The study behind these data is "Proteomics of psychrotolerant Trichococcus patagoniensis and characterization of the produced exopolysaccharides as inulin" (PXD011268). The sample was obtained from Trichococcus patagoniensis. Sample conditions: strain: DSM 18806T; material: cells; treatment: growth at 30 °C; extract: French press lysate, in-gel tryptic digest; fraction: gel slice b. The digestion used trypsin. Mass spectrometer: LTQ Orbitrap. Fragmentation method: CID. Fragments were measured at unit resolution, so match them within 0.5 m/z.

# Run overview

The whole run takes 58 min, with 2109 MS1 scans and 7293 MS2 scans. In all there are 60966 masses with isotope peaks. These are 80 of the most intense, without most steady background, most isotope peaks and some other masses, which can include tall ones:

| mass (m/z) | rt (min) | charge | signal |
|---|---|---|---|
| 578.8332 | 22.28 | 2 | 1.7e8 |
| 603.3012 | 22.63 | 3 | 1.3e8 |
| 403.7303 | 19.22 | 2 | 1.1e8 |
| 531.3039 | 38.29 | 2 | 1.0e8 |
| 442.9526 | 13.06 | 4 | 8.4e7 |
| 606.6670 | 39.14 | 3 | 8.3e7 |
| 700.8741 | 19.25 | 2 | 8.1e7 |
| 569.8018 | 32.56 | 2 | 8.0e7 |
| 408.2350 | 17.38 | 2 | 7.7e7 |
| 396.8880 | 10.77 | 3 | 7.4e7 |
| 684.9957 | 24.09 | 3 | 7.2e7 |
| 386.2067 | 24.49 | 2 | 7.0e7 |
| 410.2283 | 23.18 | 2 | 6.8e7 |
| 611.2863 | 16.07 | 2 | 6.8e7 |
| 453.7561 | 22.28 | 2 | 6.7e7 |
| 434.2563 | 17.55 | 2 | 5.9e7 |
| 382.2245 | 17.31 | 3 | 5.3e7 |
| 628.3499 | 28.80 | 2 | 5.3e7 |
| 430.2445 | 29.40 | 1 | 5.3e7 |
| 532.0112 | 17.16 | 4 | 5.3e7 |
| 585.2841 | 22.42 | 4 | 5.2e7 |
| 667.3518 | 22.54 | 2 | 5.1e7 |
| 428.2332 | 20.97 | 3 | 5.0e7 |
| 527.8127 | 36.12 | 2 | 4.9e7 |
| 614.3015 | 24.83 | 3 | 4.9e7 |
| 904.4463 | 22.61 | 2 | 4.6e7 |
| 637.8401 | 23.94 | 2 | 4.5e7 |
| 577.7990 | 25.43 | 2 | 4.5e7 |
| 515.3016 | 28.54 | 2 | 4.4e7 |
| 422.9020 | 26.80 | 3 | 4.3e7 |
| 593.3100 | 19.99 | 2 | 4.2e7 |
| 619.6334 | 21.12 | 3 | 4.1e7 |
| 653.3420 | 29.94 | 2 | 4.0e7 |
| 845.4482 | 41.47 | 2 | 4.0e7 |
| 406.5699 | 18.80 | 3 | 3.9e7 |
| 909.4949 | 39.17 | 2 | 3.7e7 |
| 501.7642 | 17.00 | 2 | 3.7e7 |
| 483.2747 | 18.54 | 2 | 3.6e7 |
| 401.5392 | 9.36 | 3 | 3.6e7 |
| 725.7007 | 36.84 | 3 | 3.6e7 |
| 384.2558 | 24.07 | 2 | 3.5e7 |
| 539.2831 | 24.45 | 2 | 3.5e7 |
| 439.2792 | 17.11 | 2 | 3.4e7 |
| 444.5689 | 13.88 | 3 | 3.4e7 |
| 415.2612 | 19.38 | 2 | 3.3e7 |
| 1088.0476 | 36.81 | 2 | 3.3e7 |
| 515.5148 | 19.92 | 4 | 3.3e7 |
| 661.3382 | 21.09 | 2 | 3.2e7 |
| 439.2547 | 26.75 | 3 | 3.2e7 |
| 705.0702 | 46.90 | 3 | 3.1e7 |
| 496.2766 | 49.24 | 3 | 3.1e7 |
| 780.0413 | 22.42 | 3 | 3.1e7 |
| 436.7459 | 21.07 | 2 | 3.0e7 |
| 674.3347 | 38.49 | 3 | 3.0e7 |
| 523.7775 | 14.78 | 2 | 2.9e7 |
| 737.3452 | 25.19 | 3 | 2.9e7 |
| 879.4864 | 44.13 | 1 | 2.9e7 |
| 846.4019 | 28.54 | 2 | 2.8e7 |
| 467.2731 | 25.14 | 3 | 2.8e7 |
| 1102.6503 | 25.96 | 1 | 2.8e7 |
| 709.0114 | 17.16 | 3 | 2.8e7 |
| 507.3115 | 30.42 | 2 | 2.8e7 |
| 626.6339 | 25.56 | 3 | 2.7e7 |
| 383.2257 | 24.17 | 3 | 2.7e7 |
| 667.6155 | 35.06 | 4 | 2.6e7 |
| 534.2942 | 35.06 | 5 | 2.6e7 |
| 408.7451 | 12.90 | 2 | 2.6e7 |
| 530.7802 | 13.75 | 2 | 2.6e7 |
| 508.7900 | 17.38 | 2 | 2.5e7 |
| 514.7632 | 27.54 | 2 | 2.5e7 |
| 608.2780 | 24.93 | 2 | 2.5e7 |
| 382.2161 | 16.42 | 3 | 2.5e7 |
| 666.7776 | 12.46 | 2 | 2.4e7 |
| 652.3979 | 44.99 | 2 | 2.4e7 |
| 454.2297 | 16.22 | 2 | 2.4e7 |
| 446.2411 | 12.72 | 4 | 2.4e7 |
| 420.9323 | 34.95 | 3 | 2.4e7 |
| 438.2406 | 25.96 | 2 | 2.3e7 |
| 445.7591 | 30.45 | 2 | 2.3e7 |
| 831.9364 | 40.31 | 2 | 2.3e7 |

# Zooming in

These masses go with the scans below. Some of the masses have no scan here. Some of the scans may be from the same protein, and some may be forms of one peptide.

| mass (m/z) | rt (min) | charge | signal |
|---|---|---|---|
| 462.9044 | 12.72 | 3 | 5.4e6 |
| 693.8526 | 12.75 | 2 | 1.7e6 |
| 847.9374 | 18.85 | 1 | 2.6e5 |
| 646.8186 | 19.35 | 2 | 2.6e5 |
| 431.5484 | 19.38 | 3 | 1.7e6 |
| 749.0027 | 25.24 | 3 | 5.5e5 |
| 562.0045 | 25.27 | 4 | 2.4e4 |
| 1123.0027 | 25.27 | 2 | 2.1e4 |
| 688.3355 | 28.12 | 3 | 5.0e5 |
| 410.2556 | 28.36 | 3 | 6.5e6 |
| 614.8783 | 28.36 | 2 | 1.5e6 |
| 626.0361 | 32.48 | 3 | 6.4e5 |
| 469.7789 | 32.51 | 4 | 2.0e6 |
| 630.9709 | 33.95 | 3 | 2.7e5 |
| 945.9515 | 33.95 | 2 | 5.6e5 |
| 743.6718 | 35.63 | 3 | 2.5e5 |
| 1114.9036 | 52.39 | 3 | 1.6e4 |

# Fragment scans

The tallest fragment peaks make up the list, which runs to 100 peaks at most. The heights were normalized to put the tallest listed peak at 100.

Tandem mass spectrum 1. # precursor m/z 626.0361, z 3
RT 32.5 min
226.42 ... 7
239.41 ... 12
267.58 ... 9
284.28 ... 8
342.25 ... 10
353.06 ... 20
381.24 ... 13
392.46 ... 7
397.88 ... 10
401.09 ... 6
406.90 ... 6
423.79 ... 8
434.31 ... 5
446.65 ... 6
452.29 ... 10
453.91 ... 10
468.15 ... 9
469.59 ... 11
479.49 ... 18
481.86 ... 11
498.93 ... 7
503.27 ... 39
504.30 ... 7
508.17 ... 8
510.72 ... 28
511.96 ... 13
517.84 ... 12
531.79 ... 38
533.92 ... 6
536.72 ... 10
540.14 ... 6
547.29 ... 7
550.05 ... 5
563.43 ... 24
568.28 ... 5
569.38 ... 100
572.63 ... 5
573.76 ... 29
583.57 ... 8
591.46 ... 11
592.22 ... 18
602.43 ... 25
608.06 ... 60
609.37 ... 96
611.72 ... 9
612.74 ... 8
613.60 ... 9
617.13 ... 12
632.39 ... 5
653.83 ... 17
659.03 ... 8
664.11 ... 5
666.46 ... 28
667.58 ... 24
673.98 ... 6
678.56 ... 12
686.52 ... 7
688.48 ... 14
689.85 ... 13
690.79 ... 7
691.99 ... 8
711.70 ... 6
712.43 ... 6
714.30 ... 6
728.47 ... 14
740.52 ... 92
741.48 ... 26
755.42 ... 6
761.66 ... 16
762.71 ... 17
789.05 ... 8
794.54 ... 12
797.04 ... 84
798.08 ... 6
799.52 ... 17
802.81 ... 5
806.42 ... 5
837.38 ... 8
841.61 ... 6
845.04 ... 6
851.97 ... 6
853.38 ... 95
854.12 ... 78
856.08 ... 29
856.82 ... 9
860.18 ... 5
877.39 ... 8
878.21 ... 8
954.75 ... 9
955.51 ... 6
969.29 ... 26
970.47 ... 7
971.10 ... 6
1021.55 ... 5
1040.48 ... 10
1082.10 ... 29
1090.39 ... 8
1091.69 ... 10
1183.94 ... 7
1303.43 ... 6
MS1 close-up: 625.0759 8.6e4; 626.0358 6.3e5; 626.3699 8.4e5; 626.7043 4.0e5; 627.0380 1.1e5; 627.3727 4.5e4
Sequence: AVLITDKDLIKYGVATR (99%)
Source protein: Lactaldehyde reductase (C8U37_110110, A0A2T5IK45)
Interpreted peaks: 569.38 is y15(3+) | 853.38 is y15(2+) | 740.52 is y13(2+) | 797.04 is y14(2+) | 503.27 is y5 | 531.79 is y14(3+) | 666.46 is y6 | 510.72 is y9(2+) or b14(3+) | 689.85 is y12(2+) | 794.54 is y7 | 678.56 is b12-H2O(2+) | 397.88 is y7(2+) | 284.28 is b3 | 504.30 is y5 13C | 632.39 is y11(2+)

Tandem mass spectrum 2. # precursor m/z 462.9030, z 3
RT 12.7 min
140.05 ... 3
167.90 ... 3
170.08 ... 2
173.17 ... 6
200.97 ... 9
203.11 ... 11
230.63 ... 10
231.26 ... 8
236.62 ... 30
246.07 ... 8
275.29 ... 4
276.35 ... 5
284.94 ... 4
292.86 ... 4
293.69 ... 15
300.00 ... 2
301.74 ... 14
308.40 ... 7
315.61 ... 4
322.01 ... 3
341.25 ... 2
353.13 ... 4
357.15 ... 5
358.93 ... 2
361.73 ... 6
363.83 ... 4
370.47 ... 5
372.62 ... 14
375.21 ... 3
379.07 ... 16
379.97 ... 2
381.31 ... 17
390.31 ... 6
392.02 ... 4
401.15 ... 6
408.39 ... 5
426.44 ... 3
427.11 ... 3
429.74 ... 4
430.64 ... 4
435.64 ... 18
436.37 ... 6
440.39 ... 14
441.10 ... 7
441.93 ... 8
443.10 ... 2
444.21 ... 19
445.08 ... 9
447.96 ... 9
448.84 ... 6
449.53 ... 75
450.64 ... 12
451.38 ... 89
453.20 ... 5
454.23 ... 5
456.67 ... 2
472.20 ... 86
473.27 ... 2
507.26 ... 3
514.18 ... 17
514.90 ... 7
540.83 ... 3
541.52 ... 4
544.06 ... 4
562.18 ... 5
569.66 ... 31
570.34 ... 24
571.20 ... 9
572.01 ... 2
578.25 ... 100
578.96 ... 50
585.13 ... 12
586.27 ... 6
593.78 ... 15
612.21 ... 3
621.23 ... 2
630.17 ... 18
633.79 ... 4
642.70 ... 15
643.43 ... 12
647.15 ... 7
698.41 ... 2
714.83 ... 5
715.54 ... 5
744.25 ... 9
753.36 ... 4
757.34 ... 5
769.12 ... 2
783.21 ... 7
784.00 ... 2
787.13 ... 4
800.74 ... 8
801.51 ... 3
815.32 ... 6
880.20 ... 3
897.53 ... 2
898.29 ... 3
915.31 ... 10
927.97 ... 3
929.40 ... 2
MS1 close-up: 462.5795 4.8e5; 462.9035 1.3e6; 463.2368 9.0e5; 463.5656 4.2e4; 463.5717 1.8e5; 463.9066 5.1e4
Sequence: SLKDSVNGNPEAR (99%)
Source protein: Lactaldehyde reductase (C8U37_110110, A0A2T5IK45)
Interpreted peaks: 472.20 is y4 | 449.53 is b9-H2O(2+) or b9-NH3(2+) | 236.62 is y4(2+) | 444.21 is b4 | 630.17 is b6 | 514.18 is b5-NH3 | 379.07 is y7(2+) | 293.69 is y5(2+) | 593.78 is y11(2+) | 372.62 is b7(2+) | 643.43 is y6 | 915.31 is b9 | 744.25 is b7 | 200.97 is b2 | 246.07 is y2 | 757.34 is y7 | 375.21 is y3 | 473.27 is y4 13C

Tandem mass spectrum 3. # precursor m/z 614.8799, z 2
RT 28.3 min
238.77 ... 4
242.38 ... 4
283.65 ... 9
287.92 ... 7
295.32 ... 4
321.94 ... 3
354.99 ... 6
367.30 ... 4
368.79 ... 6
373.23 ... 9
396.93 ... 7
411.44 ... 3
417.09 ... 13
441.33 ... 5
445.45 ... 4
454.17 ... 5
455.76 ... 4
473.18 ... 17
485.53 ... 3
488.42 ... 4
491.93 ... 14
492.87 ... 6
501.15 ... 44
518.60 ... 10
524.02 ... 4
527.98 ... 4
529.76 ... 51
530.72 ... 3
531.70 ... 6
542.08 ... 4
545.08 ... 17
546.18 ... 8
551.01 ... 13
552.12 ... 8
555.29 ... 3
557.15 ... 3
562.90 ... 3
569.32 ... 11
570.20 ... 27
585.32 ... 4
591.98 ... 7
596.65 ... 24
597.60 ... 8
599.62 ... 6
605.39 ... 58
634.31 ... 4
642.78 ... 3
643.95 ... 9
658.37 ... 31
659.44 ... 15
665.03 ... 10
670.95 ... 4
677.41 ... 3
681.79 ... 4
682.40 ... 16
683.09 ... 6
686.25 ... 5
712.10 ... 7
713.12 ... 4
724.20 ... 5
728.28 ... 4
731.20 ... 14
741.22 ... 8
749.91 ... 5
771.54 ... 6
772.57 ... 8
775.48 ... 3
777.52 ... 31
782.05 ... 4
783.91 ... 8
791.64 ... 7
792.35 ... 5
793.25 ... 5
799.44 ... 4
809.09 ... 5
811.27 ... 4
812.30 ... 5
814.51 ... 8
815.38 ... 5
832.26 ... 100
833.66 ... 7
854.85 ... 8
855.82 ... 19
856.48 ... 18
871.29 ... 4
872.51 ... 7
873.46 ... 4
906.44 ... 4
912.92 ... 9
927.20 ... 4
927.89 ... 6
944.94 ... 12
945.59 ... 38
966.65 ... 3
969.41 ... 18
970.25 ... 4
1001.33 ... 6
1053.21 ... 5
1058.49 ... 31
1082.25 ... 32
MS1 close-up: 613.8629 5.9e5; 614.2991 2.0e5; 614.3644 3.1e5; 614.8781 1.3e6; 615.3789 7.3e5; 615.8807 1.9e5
Relative to scan 1, the neutral mass is about 647.34 Da lighter. Moved by the same mass, divided by the ion's charge: that scan's y13(2+) to 417.09 (y7(2+) here), y14(2+) to 473.18 (y8(2+) here), y15(2+) to 529.76 (y9(2+) here).
Sequence: AVLITDKDLIK (99%)
Source protein: Lactaldehyde reductase (C8U37_110110, A0A2T5IK45)
Interpreted peaks: 832.26 is y7 | 605.39 is precursor-H2O(2+) | 529.76 is y9(2+) | 945.59 is y8 | 1058.49 is y9 | 856.48 is b8 | 969.41 is b9 | 473.18 is y8(2+) | 731.20 is y6 | 417.09 is y7(2+) | 373.23 is y3 | 741.22 is b7 | 724.20 is b7-NH3 | 970.25 is b9 13C

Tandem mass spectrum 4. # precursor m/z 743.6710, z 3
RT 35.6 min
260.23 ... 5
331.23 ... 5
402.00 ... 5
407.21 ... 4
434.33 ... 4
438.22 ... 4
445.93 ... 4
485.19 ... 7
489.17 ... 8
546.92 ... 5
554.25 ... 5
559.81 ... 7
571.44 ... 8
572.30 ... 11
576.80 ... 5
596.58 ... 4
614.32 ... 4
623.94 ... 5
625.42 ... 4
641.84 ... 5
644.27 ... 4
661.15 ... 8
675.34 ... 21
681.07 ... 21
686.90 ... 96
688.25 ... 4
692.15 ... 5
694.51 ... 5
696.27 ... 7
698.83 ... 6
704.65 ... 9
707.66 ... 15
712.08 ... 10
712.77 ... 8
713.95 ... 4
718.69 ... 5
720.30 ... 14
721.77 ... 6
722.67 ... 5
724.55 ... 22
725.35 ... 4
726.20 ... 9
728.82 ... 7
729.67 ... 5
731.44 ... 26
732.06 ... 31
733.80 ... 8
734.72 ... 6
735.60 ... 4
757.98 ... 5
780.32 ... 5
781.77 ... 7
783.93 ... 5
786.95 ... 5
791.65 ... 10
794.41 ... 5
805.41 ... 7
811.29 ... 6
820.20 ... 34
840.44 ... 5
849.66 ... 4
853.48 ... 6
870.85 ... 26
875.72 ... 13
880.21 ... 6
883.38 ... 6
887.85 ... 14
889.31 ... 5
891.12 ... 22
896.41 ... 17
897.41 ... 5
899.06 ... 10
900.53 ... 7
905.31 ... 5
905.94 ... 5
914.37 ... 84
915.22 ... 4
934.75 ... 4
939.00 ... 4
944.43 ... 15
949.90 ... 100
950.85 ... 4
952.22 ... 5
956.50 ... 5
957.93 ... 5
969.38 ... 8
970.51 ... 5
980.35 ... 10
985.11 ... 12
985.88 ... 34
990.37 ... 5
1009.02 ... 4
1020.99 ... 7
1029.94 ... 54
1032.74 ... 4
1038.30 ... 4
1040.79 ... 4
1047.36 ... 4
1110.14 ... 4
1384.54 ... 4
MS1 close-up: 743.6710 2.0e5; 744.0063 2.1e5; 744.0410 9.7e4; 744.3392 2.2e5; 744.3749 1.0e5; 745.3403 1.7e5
Sequence: GLC(cam)ASTGM(ox)DAMTHAIEGYVTK (95%)
Source protein: Lactaldehyde reductase (C8U37_110110, A0A2T5IK45)
Interpreted peaks: 949.90 is y18(2+) | 686.90 is y19(3+) | 914.37 is y17(2+) | 1029.94 is y19(2+) | 820.20 is y15(2+) | 870.85 is y16(2+) | 675.34 is b13(2+) | 572.30 is b6-H2O | 791.65 is y14(2+) or y7-H2O | 980.35 is b10 | 489.17 is b5 | 696.27 is y6 | 559.81 is y10(2+) | 794.41 is b8 | 331.23 is b3 | 625.42 is y11(2+)

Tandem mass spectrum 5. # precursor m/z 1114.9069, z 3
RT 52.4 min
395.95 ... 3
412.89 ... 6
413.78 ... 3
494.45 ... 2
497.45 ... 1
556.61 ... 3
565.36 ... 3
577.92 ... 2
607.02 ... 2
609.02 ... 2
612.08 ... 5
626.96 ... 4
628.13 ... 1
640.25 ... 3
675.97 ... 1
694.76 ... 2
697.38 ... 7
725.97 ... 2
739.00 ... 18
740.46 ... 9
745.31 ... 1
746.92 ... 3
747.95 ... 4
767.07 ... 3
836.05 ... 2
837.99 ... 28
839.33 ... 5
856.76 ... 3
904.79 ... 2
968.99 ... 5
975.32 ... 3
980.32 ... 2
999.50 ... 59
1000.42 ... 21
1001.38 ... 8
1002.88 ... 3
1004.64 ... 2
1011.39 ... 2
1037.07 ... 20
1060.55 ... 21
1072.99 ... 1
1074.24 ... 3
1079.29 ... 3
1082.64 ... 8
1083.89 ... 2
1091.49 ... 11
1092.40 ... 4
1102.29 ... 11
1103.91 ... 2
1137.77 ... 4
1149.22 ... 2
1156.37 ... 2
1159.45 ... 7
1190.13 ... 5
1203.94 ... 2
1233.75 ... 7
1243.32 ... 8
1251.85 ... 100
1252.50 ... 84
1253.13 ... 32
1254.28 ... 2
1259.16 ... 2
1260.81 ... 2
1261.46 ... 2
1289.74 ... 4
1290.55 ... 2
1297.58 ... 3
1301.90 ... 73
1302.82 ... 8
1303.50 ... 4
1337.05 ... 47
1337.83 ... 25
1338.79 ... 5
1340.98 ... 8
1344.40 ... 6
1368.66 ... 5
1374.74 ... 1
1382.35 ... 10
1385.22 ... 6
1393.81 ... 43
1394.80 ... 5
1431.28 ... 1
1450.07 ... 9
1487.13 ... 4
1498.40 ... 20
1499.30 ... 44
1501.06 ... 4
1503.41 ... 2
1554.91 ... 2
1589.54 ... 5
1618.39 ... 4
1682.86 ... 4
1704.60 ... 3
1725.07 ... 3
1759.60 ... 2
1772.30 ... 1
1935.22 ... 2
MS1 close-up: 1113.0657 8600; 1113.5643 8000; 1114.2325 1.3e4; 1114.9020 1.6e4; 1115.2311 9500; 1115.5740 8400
Sequence: AC(cam)LPILAVPTTSGTAAEVTINYVITDENNHR at M+2 (35%); or AC(cam)LPILAVPTTSGTAAEVTINYVITDEN(deam)NHR at M+1 (25%); or AC(cam)LPILAVPTTSGTAAEVTINYVITDENN(deam)HR at M+1 (25%)
Source protein: Lactaldehyde reductase (C8U37_110110, A0A2T5IK45)
Interpreted peaks for the first candidate: 1251.85 is y23(2+) | 1301.90 is y24(2+) | 999.50 is y28(3+) | 1337.05 is y25(2+) | 1393.81 is y26(2+) | 837.99 is b8 | 1498.40 is y28(2+) | 1037.07 is y29(3+) | 739.00 is b7 | 1102.29 is y20(2+) | 1382.35 is b14 | 1450.07 is y27(2+) | 767.07 is y6-NH3 | 1079.29 is y9-H2O

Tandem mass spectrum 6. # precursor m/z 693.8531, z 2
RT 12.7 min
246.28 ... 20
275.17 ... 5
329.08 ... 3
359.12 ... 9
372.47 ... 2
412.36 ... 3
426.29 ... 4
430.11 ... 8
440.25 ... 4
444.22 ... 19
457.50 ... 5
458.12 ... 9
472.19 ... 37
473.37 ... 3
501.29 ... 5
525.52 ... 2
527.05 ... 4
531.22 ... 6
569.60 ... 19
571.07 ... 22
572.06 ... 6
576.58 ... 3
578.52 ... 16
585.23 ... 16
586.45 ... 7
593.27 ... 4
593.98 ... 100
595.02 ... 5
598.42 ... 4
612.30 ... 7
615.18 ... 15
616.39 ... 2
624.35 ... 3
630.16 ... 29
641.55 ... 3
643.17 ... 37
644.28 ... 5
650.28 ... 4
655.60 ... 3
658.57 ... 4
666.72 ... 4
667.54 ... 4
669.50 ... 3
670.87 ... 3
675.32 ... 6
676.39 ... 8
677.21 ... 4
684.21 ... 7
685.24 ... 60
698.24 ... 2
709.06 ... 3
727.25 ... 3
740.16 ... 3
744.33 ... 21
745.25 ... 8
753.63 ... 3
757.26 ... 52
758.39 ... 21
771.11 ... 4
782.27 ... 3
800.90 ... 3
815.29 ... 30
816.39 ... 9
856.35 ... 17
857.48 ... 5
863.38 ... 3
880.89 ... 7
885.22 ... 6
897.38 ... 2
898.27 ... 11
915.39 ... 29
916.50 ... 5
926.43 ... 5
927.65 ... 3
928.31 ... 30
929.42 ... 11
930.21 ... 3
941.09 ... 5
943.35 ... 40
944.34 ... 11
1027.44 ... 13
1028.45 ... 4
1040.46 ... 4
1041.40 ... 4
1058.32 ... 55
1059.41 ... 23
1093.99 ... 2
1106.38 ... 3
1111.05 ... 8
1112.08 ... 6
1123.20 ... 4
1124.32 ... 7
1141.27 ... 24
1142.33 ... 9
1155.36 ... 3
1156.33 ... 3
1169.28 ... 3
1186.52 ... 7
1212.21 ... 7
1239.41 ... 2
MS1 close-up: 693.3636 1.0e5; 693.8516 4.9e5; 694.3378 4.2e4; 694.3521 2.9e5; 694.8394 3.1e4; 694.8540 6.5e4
The same neutral mass as scan 2, at another charge and at about the same time. Recurring here: scan 2's b4, b6, b7, b9, y4, y6, y7 and y11(2+).
Sequence: SLKDSVNGNPEAR (99%)
Source protein: Lactaldehyde reductase (C8U37_110110, A0A2T5IK45)
Interpreted peaks: 593.98 is y11(2+) | 685.24 is precursor-H2O(2+) | 1058.32 is y10 | 757.26 is y7 | 943.35 is y9 | 643.17 is y6 | 472.19 is y4 | 915.39 is b9 | 630.16 is b6 | 1059.41 is y10 13C | 744.33 is b7 | 758.39 is y7 13C | 444.22 is b4 | 856.35 is y8 | 944.34 is y9 13C | 898.27 is b9-NH3 | 458.12 is b9(2+) | 745.25 is b7 13C | 1186.52 is y11 | 612.30 is b6-H2O | 531.22 is b5 | 916.50 is b9 13C | 644.28 is y6 13C | 857.48 is y8 13C | 926.43 is y9-NH3 | 1041.40 is y10-NH3 | 1040.46 is y10-H2O | 473.37 is y4 13C | 727.25 is b7-NH3 | 329.08 is b3 | 897.38 is b9-H2O

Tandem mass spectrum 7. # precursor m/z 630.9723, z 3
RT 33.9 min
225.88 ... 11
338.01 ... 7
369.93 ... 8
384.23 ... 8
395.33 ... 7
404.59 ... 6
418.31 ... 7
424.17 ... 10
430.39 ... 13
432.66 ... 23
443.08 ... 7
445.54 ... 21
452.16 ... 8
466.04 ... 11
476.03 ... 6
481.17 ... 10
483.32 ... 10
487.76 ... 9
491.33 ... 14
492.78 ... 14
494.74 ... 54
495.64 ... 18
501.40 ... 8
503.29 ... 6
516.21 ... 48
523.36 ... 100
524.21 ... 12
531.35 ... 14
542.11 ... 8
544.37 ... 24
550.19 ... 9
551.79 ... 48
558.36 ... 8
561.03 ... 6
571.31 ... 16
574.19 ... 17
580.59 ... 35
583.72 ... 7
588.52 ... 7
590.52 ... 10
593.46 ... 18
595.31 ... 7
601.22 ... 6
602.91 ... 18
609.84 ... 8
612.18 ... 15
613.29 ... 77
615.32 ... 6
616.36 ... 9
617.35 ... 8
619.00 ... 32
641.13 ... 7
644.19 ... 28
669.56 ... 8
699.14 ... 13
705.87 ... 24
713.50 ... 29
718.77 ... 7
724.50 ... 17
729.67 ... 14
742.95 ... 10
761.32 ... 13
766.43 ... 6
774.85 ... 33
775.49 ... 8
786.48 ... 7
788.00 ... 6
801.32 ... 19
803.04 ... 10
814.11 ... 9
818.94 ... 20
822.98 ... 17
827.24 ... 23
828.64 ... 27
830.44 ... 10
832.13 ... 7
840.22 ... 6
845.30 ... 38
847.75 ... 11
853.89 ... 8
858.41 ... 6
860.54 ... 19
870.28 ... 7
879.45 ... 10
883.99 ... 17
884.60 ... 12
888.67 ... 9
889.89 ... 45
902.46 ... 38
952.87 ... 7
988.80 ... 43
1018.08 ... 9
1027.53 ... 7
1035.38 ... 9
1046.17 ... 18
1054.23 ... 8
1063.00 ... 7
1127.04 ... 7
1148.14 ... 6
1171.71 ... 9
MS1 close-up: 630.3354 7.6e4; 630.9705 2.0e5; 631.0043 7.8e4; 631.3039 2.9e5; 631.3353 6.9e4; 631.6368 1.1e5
Sequence: MDADC(cam)IIAVGGGSPIDTAK (99%)
Source protein: Lactaldehyde reductase (C8U37_110110, A0A2T5IK45)
Interpreted peaks: 523.36 is b10(2+) | 494.74 is b9(2+) | 551.79 is b11(2+) | 889.89 is b8 | 845.30 is y9 | 580.59 is b12(2+) | 644.19 is y6 | 705.87 is b6 | 432.66 is b4 | 818.94 is b7 | 1046.17 is b10 | 593.46 is y13(2+) | 729.67 is y15(2+) | 786.48 is b16(2+) | 788.00 is y8

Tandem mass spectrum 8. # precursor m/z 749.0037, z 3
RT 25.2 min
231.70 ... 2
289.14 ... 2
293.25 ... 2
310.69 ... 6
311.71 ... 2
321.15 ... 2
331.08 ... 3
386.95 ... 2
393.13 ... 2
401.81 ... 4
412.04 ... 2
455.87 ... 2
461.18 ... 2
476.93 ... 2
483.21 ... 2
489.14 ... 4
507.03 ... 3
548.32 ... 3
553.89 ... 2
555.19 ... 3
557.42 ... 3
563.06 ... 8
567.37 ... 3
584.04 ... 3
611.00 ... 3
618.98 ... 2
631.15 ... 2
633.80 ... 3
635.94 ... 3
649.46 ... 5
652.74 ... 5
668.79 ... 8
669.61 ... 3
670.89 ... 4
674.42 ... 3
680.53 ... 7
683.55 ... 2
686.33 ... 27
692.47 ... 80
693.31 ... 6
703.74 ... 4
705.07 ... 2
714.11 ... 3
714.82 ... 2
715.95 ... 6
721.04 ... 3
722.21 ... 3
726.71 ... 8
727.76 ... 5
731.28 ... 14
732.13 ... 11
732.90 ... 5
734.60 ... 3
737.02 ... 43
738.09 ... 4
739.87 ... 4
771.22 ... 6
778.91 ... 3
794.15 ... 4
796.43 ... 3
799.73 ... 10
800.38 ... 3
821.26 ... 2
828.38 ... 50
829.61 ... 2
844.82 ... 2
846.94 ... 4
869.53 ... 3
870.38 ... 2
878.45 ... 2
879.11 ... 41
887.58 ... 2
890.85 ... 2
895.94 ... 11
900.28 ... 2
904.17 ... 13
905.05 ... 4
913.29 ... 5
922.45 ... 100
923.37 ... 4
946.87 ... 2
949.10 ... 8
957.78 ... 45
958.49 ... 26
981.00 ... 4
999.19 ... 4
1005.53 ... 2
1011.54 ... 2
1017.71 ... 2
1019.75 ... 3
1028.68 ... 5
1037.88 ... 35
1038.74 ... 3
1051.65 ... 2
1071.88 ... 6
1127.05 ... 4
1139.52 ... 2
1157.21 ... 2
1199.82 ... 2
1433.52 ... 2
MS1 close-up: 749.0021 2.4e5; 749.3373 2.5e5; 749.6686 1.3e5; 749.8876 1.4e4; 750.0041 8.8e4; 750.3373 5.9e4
Against scan 4, this peptide measures about 16.00 Da heavier. The peaks in common include scan 4's b3 and b5. Shifted by that mass, divided by the ion's charge: scan 4's y15(2+) to 828.38, y16(2+) to 879.11, y17(2+) to 922.45, y18(2+) to 957.78, y19(2+) to 1037.88.
Sequence: GLC(cam)ASTGM(ox)DAM(ox)THAIEGYVTK (98%)
Source protein: Lactaldehyde reductase (C8U37_110110, A0A2T5IK45)
Interpreted peaks: 922.45 is y17(2+) | 692.47 is y19(3+) | 828.38 is y15(2+) | 957.78 is y18(2+) | 879.11 is y16(2+) | 1037.88 is y19(2+) | 686.33 is y19-H2O(3+) | 799.73 is y14(2+) | 668.79 is y12(2+) | 726.71 is y13(2+) | 489.14 is b5 | 331.08 is b3 | 567.37 is y5

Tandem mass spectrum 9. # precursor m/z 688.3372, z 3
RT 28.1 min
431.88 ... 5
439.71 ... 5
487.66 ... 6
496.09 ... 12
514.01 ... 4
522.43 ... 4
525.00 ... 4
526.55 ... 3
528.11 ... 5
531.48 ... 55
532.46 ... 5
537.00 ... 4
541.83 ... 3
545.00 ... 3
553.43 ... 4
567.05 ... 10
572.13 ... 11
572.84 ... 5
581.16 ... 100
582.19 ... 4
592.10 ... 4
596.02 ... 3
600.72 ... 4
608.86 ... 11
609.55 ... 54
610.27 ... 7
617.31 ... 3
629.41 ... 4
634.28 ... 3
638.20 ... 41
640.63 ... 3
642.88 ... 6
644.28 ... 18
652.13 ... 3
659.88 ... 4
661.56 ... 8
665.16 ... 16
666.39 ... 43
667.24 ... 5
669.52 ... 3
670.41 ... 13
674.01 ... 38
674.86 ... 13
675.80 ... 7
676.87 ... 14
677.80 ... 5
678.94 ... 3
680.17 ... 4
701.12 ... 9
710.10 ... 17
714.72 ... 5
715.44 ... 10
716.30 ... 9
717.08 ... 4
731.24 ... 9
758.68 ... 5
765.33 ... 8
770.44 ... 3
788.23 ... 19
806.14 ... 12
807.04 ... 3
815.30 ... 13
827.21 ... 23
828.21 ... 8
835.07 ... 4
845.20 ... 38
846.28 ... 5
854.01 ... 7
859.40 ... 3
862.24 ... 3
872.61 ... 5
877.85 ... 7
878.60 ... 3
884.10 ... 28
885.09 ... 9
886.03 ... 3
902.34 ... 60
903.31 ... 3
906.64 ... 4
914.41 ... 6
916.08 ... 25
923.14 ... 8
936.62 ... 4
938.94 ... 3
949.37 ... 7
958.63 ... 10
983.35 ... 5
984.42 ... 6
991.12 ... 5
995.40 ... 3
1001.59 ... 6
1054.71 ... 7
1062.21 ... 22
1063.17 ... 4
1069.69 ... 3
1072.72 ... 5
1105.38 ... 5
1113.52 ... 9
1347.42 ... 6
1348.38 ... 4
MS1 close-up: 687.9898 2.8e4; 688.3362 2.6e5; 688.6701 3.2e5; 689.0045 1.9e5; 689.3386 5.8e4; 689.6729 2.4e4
Relative to scan 7, this peptide measures about 172.09 Da heavier. Shared peaks include that scan's y6, y8 and y9. Moved by the same mass, divided by the ion's charge: that scan's b8 to 1062.21 (b9 here), b9(2+) to 581.16 (b10(2+) here), b10(2+) to 609.55 (b11(2+) here), b11(2+) to 638.20 (b12(2+) here), b12(2+) to 666.39 (b13(2+) here).
Sequence: RM(ox)DADC(cam)IIAVGGGSPIDTAK (99%)
Source protein: Lactaldehyde reductase (C8U37_110110, A0A2T5IK45)
Interpreted peaks: 581.16 is b10(2+) | 902.34 is y10 | 531.48 is b9(2+) | 609.55 is b11(2+) | 666.39 is b13(2+) | 638.20 is b12(2+) | 845.20 is y9 | 827.21 is y9-H2O | 1062.21 is b9 | 788.23 is y8 | 644.28 is y6 | 710.10 is b14(2+) | 815.30 is b16(2+) | 496.09 is b8(2+) | 806.14 is b16-H2O(2+) | 572.13 is b10-H2O(2+) | 958.63 is b19(2+) | 731.24 is y7 | 701.12 is b14-H2O(2+) | 765.33 is b6 | 923.14 is b18(2+) | 846.28 is y9 13C | 1063.17 is b9 13C | 903.31 is y10 13C

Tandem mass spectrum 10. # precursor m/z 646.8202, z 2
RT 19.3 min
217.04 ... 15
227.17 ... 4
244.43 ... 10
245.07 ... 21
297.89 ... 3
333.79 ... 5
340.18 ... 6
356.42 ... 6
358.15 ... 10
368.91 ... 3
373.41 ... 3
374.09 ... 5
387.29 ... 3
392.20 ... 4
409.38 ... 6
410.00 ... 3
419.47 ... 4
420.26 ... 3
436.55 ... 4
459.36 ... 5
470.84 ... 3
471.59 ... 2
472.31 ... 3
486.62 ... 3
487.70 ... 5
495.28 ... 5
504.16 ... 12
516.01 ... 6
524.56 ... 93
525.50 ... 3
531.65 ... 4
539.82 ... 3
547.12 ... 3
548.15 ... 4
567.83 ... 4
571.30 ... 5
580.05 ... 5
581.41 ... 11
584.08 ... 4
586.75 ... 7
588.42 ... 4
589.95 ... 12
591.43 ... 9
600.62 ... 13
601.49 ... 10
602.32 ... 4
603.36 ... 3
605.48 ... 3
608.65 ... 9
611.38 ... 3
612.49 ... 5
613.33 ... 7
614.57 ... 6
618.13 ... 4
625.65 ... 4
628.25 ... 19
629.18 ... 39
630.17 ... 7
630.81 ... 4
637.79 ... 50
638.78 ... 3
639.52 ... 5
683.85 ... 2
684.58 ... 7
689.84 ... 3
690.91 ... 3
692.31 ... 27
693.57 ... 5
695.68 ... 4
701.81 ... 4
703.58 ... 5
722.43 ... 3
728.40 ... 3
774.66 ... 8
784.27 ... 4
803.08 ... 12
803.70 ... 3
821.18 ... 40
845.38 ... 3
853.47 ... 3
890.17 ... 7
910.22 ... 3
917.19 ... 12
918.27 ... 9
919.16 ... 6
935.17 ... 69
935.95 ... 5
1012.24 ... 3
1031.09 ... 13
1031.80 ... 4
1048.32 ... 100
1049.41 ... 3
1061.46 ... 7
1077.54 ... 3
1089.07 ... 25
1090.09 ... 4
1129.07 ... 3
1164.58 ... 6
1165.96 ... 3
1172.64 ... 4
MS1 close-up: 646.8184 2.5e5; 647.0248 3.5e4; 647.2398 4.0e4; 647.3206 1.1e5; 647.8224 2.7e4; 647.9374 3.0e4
Sequence: MILNETSYHGK (99%)
Source protein: Lactaldehyde reductase (C8U37_110110, A0A2T5IK45)
Interpreted peaks: 1048.32 is y9 | 524.56 is y9(2+) | 935.17 is y8 | 637.79 is precursor-H2O(2+) | 821.18 is y7 | 692.31 is y6 | 245.07 is b2 | 217.04 is a2 | 917.19 is y8-H2O | 504.16 is y4 | 581.41 is y10(2+) | 358.15 is b3 | 591.43 is y5 | 918.27 is y8-H2O 13C | 340.18 is b3-H2O | 227.17 is b2-H2O | 1049.41 is y9 13C | 472.31 is b4

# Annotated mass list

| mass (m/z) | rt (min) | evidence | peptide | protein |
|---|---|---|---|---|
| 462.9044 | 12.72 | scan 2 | SLKDSVNGNPEAR | Lactaldehyde reductase (A0A2T5IK45) |
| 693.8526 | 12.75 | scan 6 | SLKDSVNGNPEAR | Lactaldehyde reductase (A0A2T5IK45) |
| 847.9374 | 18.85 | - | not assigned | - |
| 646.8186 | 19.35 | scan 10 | MILNETSYHGK | Lactaldehyde reductase (A0A2T5IK45) |
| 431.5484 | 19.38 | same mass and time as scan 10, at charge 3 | MILNETSYHGK | Lactaldehyde reductase (A0A2T5IK45) |
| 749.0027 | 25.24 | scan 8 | GLC(cam)ASTGM(ox)DAM(ox)THAIEGYVTK | Lactaldehyde reductase (A0A2T5IK45) |
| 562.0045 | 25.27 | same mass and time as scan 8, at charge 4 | GLC(cam)ASTGM(ox)DAM(ox)THAIEGYVTK | Lactaldehyde reductase (A0A2T5IK45) |
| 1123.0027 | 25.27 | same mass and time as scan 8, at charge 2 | GLC(cam)ASTGM(ox)DAM(ox)THAIEGYVTK | Lactaldehyde reductase (A0A2T5IK45) |
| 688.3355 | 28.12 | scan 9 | RM(ox)DADC(cam)IIAVGGGSPIDTAK | Lactaldehyde reductase (A0A2T5IK45) |
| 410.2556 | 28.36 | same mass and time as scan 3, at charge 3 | AVLITDKDLIK | Lactaldehyde reductase (A0A2T5IK45) |
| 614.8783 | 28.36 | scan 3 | AVLITDKDLIK | Lactaldehyde reductase (A0A2T5IK45) |
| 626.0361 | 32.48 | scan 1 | AVLITDKDLIKYGVATR | Lactaldehyde reductase (A0A2T5IK45) |
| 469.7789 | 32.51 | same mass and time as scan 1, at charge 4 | AVLITDKDLIKYGVATR | Lactaldehyde reductase (A0A2T5IK45) |
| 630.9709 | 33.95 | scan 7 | MDADC(cam)IIAVGGGSPIDTAK | Lactaldehyde reductase (A0A2T5IK45) |
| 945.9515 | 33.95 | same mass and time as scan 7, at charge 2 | MDADC(cam)IIAVGGGSPIDTAK | Lactaldehyde reductase (A0A2T5IK45) |
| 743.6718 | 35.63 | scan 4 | GLC(cam)ASTGM(ox)DAMTHAIEGYVTK | Lactaldehyde reductase (A0A2T5IK45) |
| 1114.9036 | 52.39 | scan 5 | AC(cam)LPILAVPTTSGTAAEVTINYVITDENNHR at M+2 (uncertain) | Lactaldehyde reductase (A0A2T5IK45) |

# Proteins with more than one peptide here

- Scans 1, 2, 3, 4, 5, 6, 7, 8, 9 and 10: 8 peptides of Lactaldehyde reductase (C8U37_110110, A0A2T5IK45). These scans cover residues 5-15, 33-49, 85-104, 130-160, 187-207 and 227-239 of its 383 residues.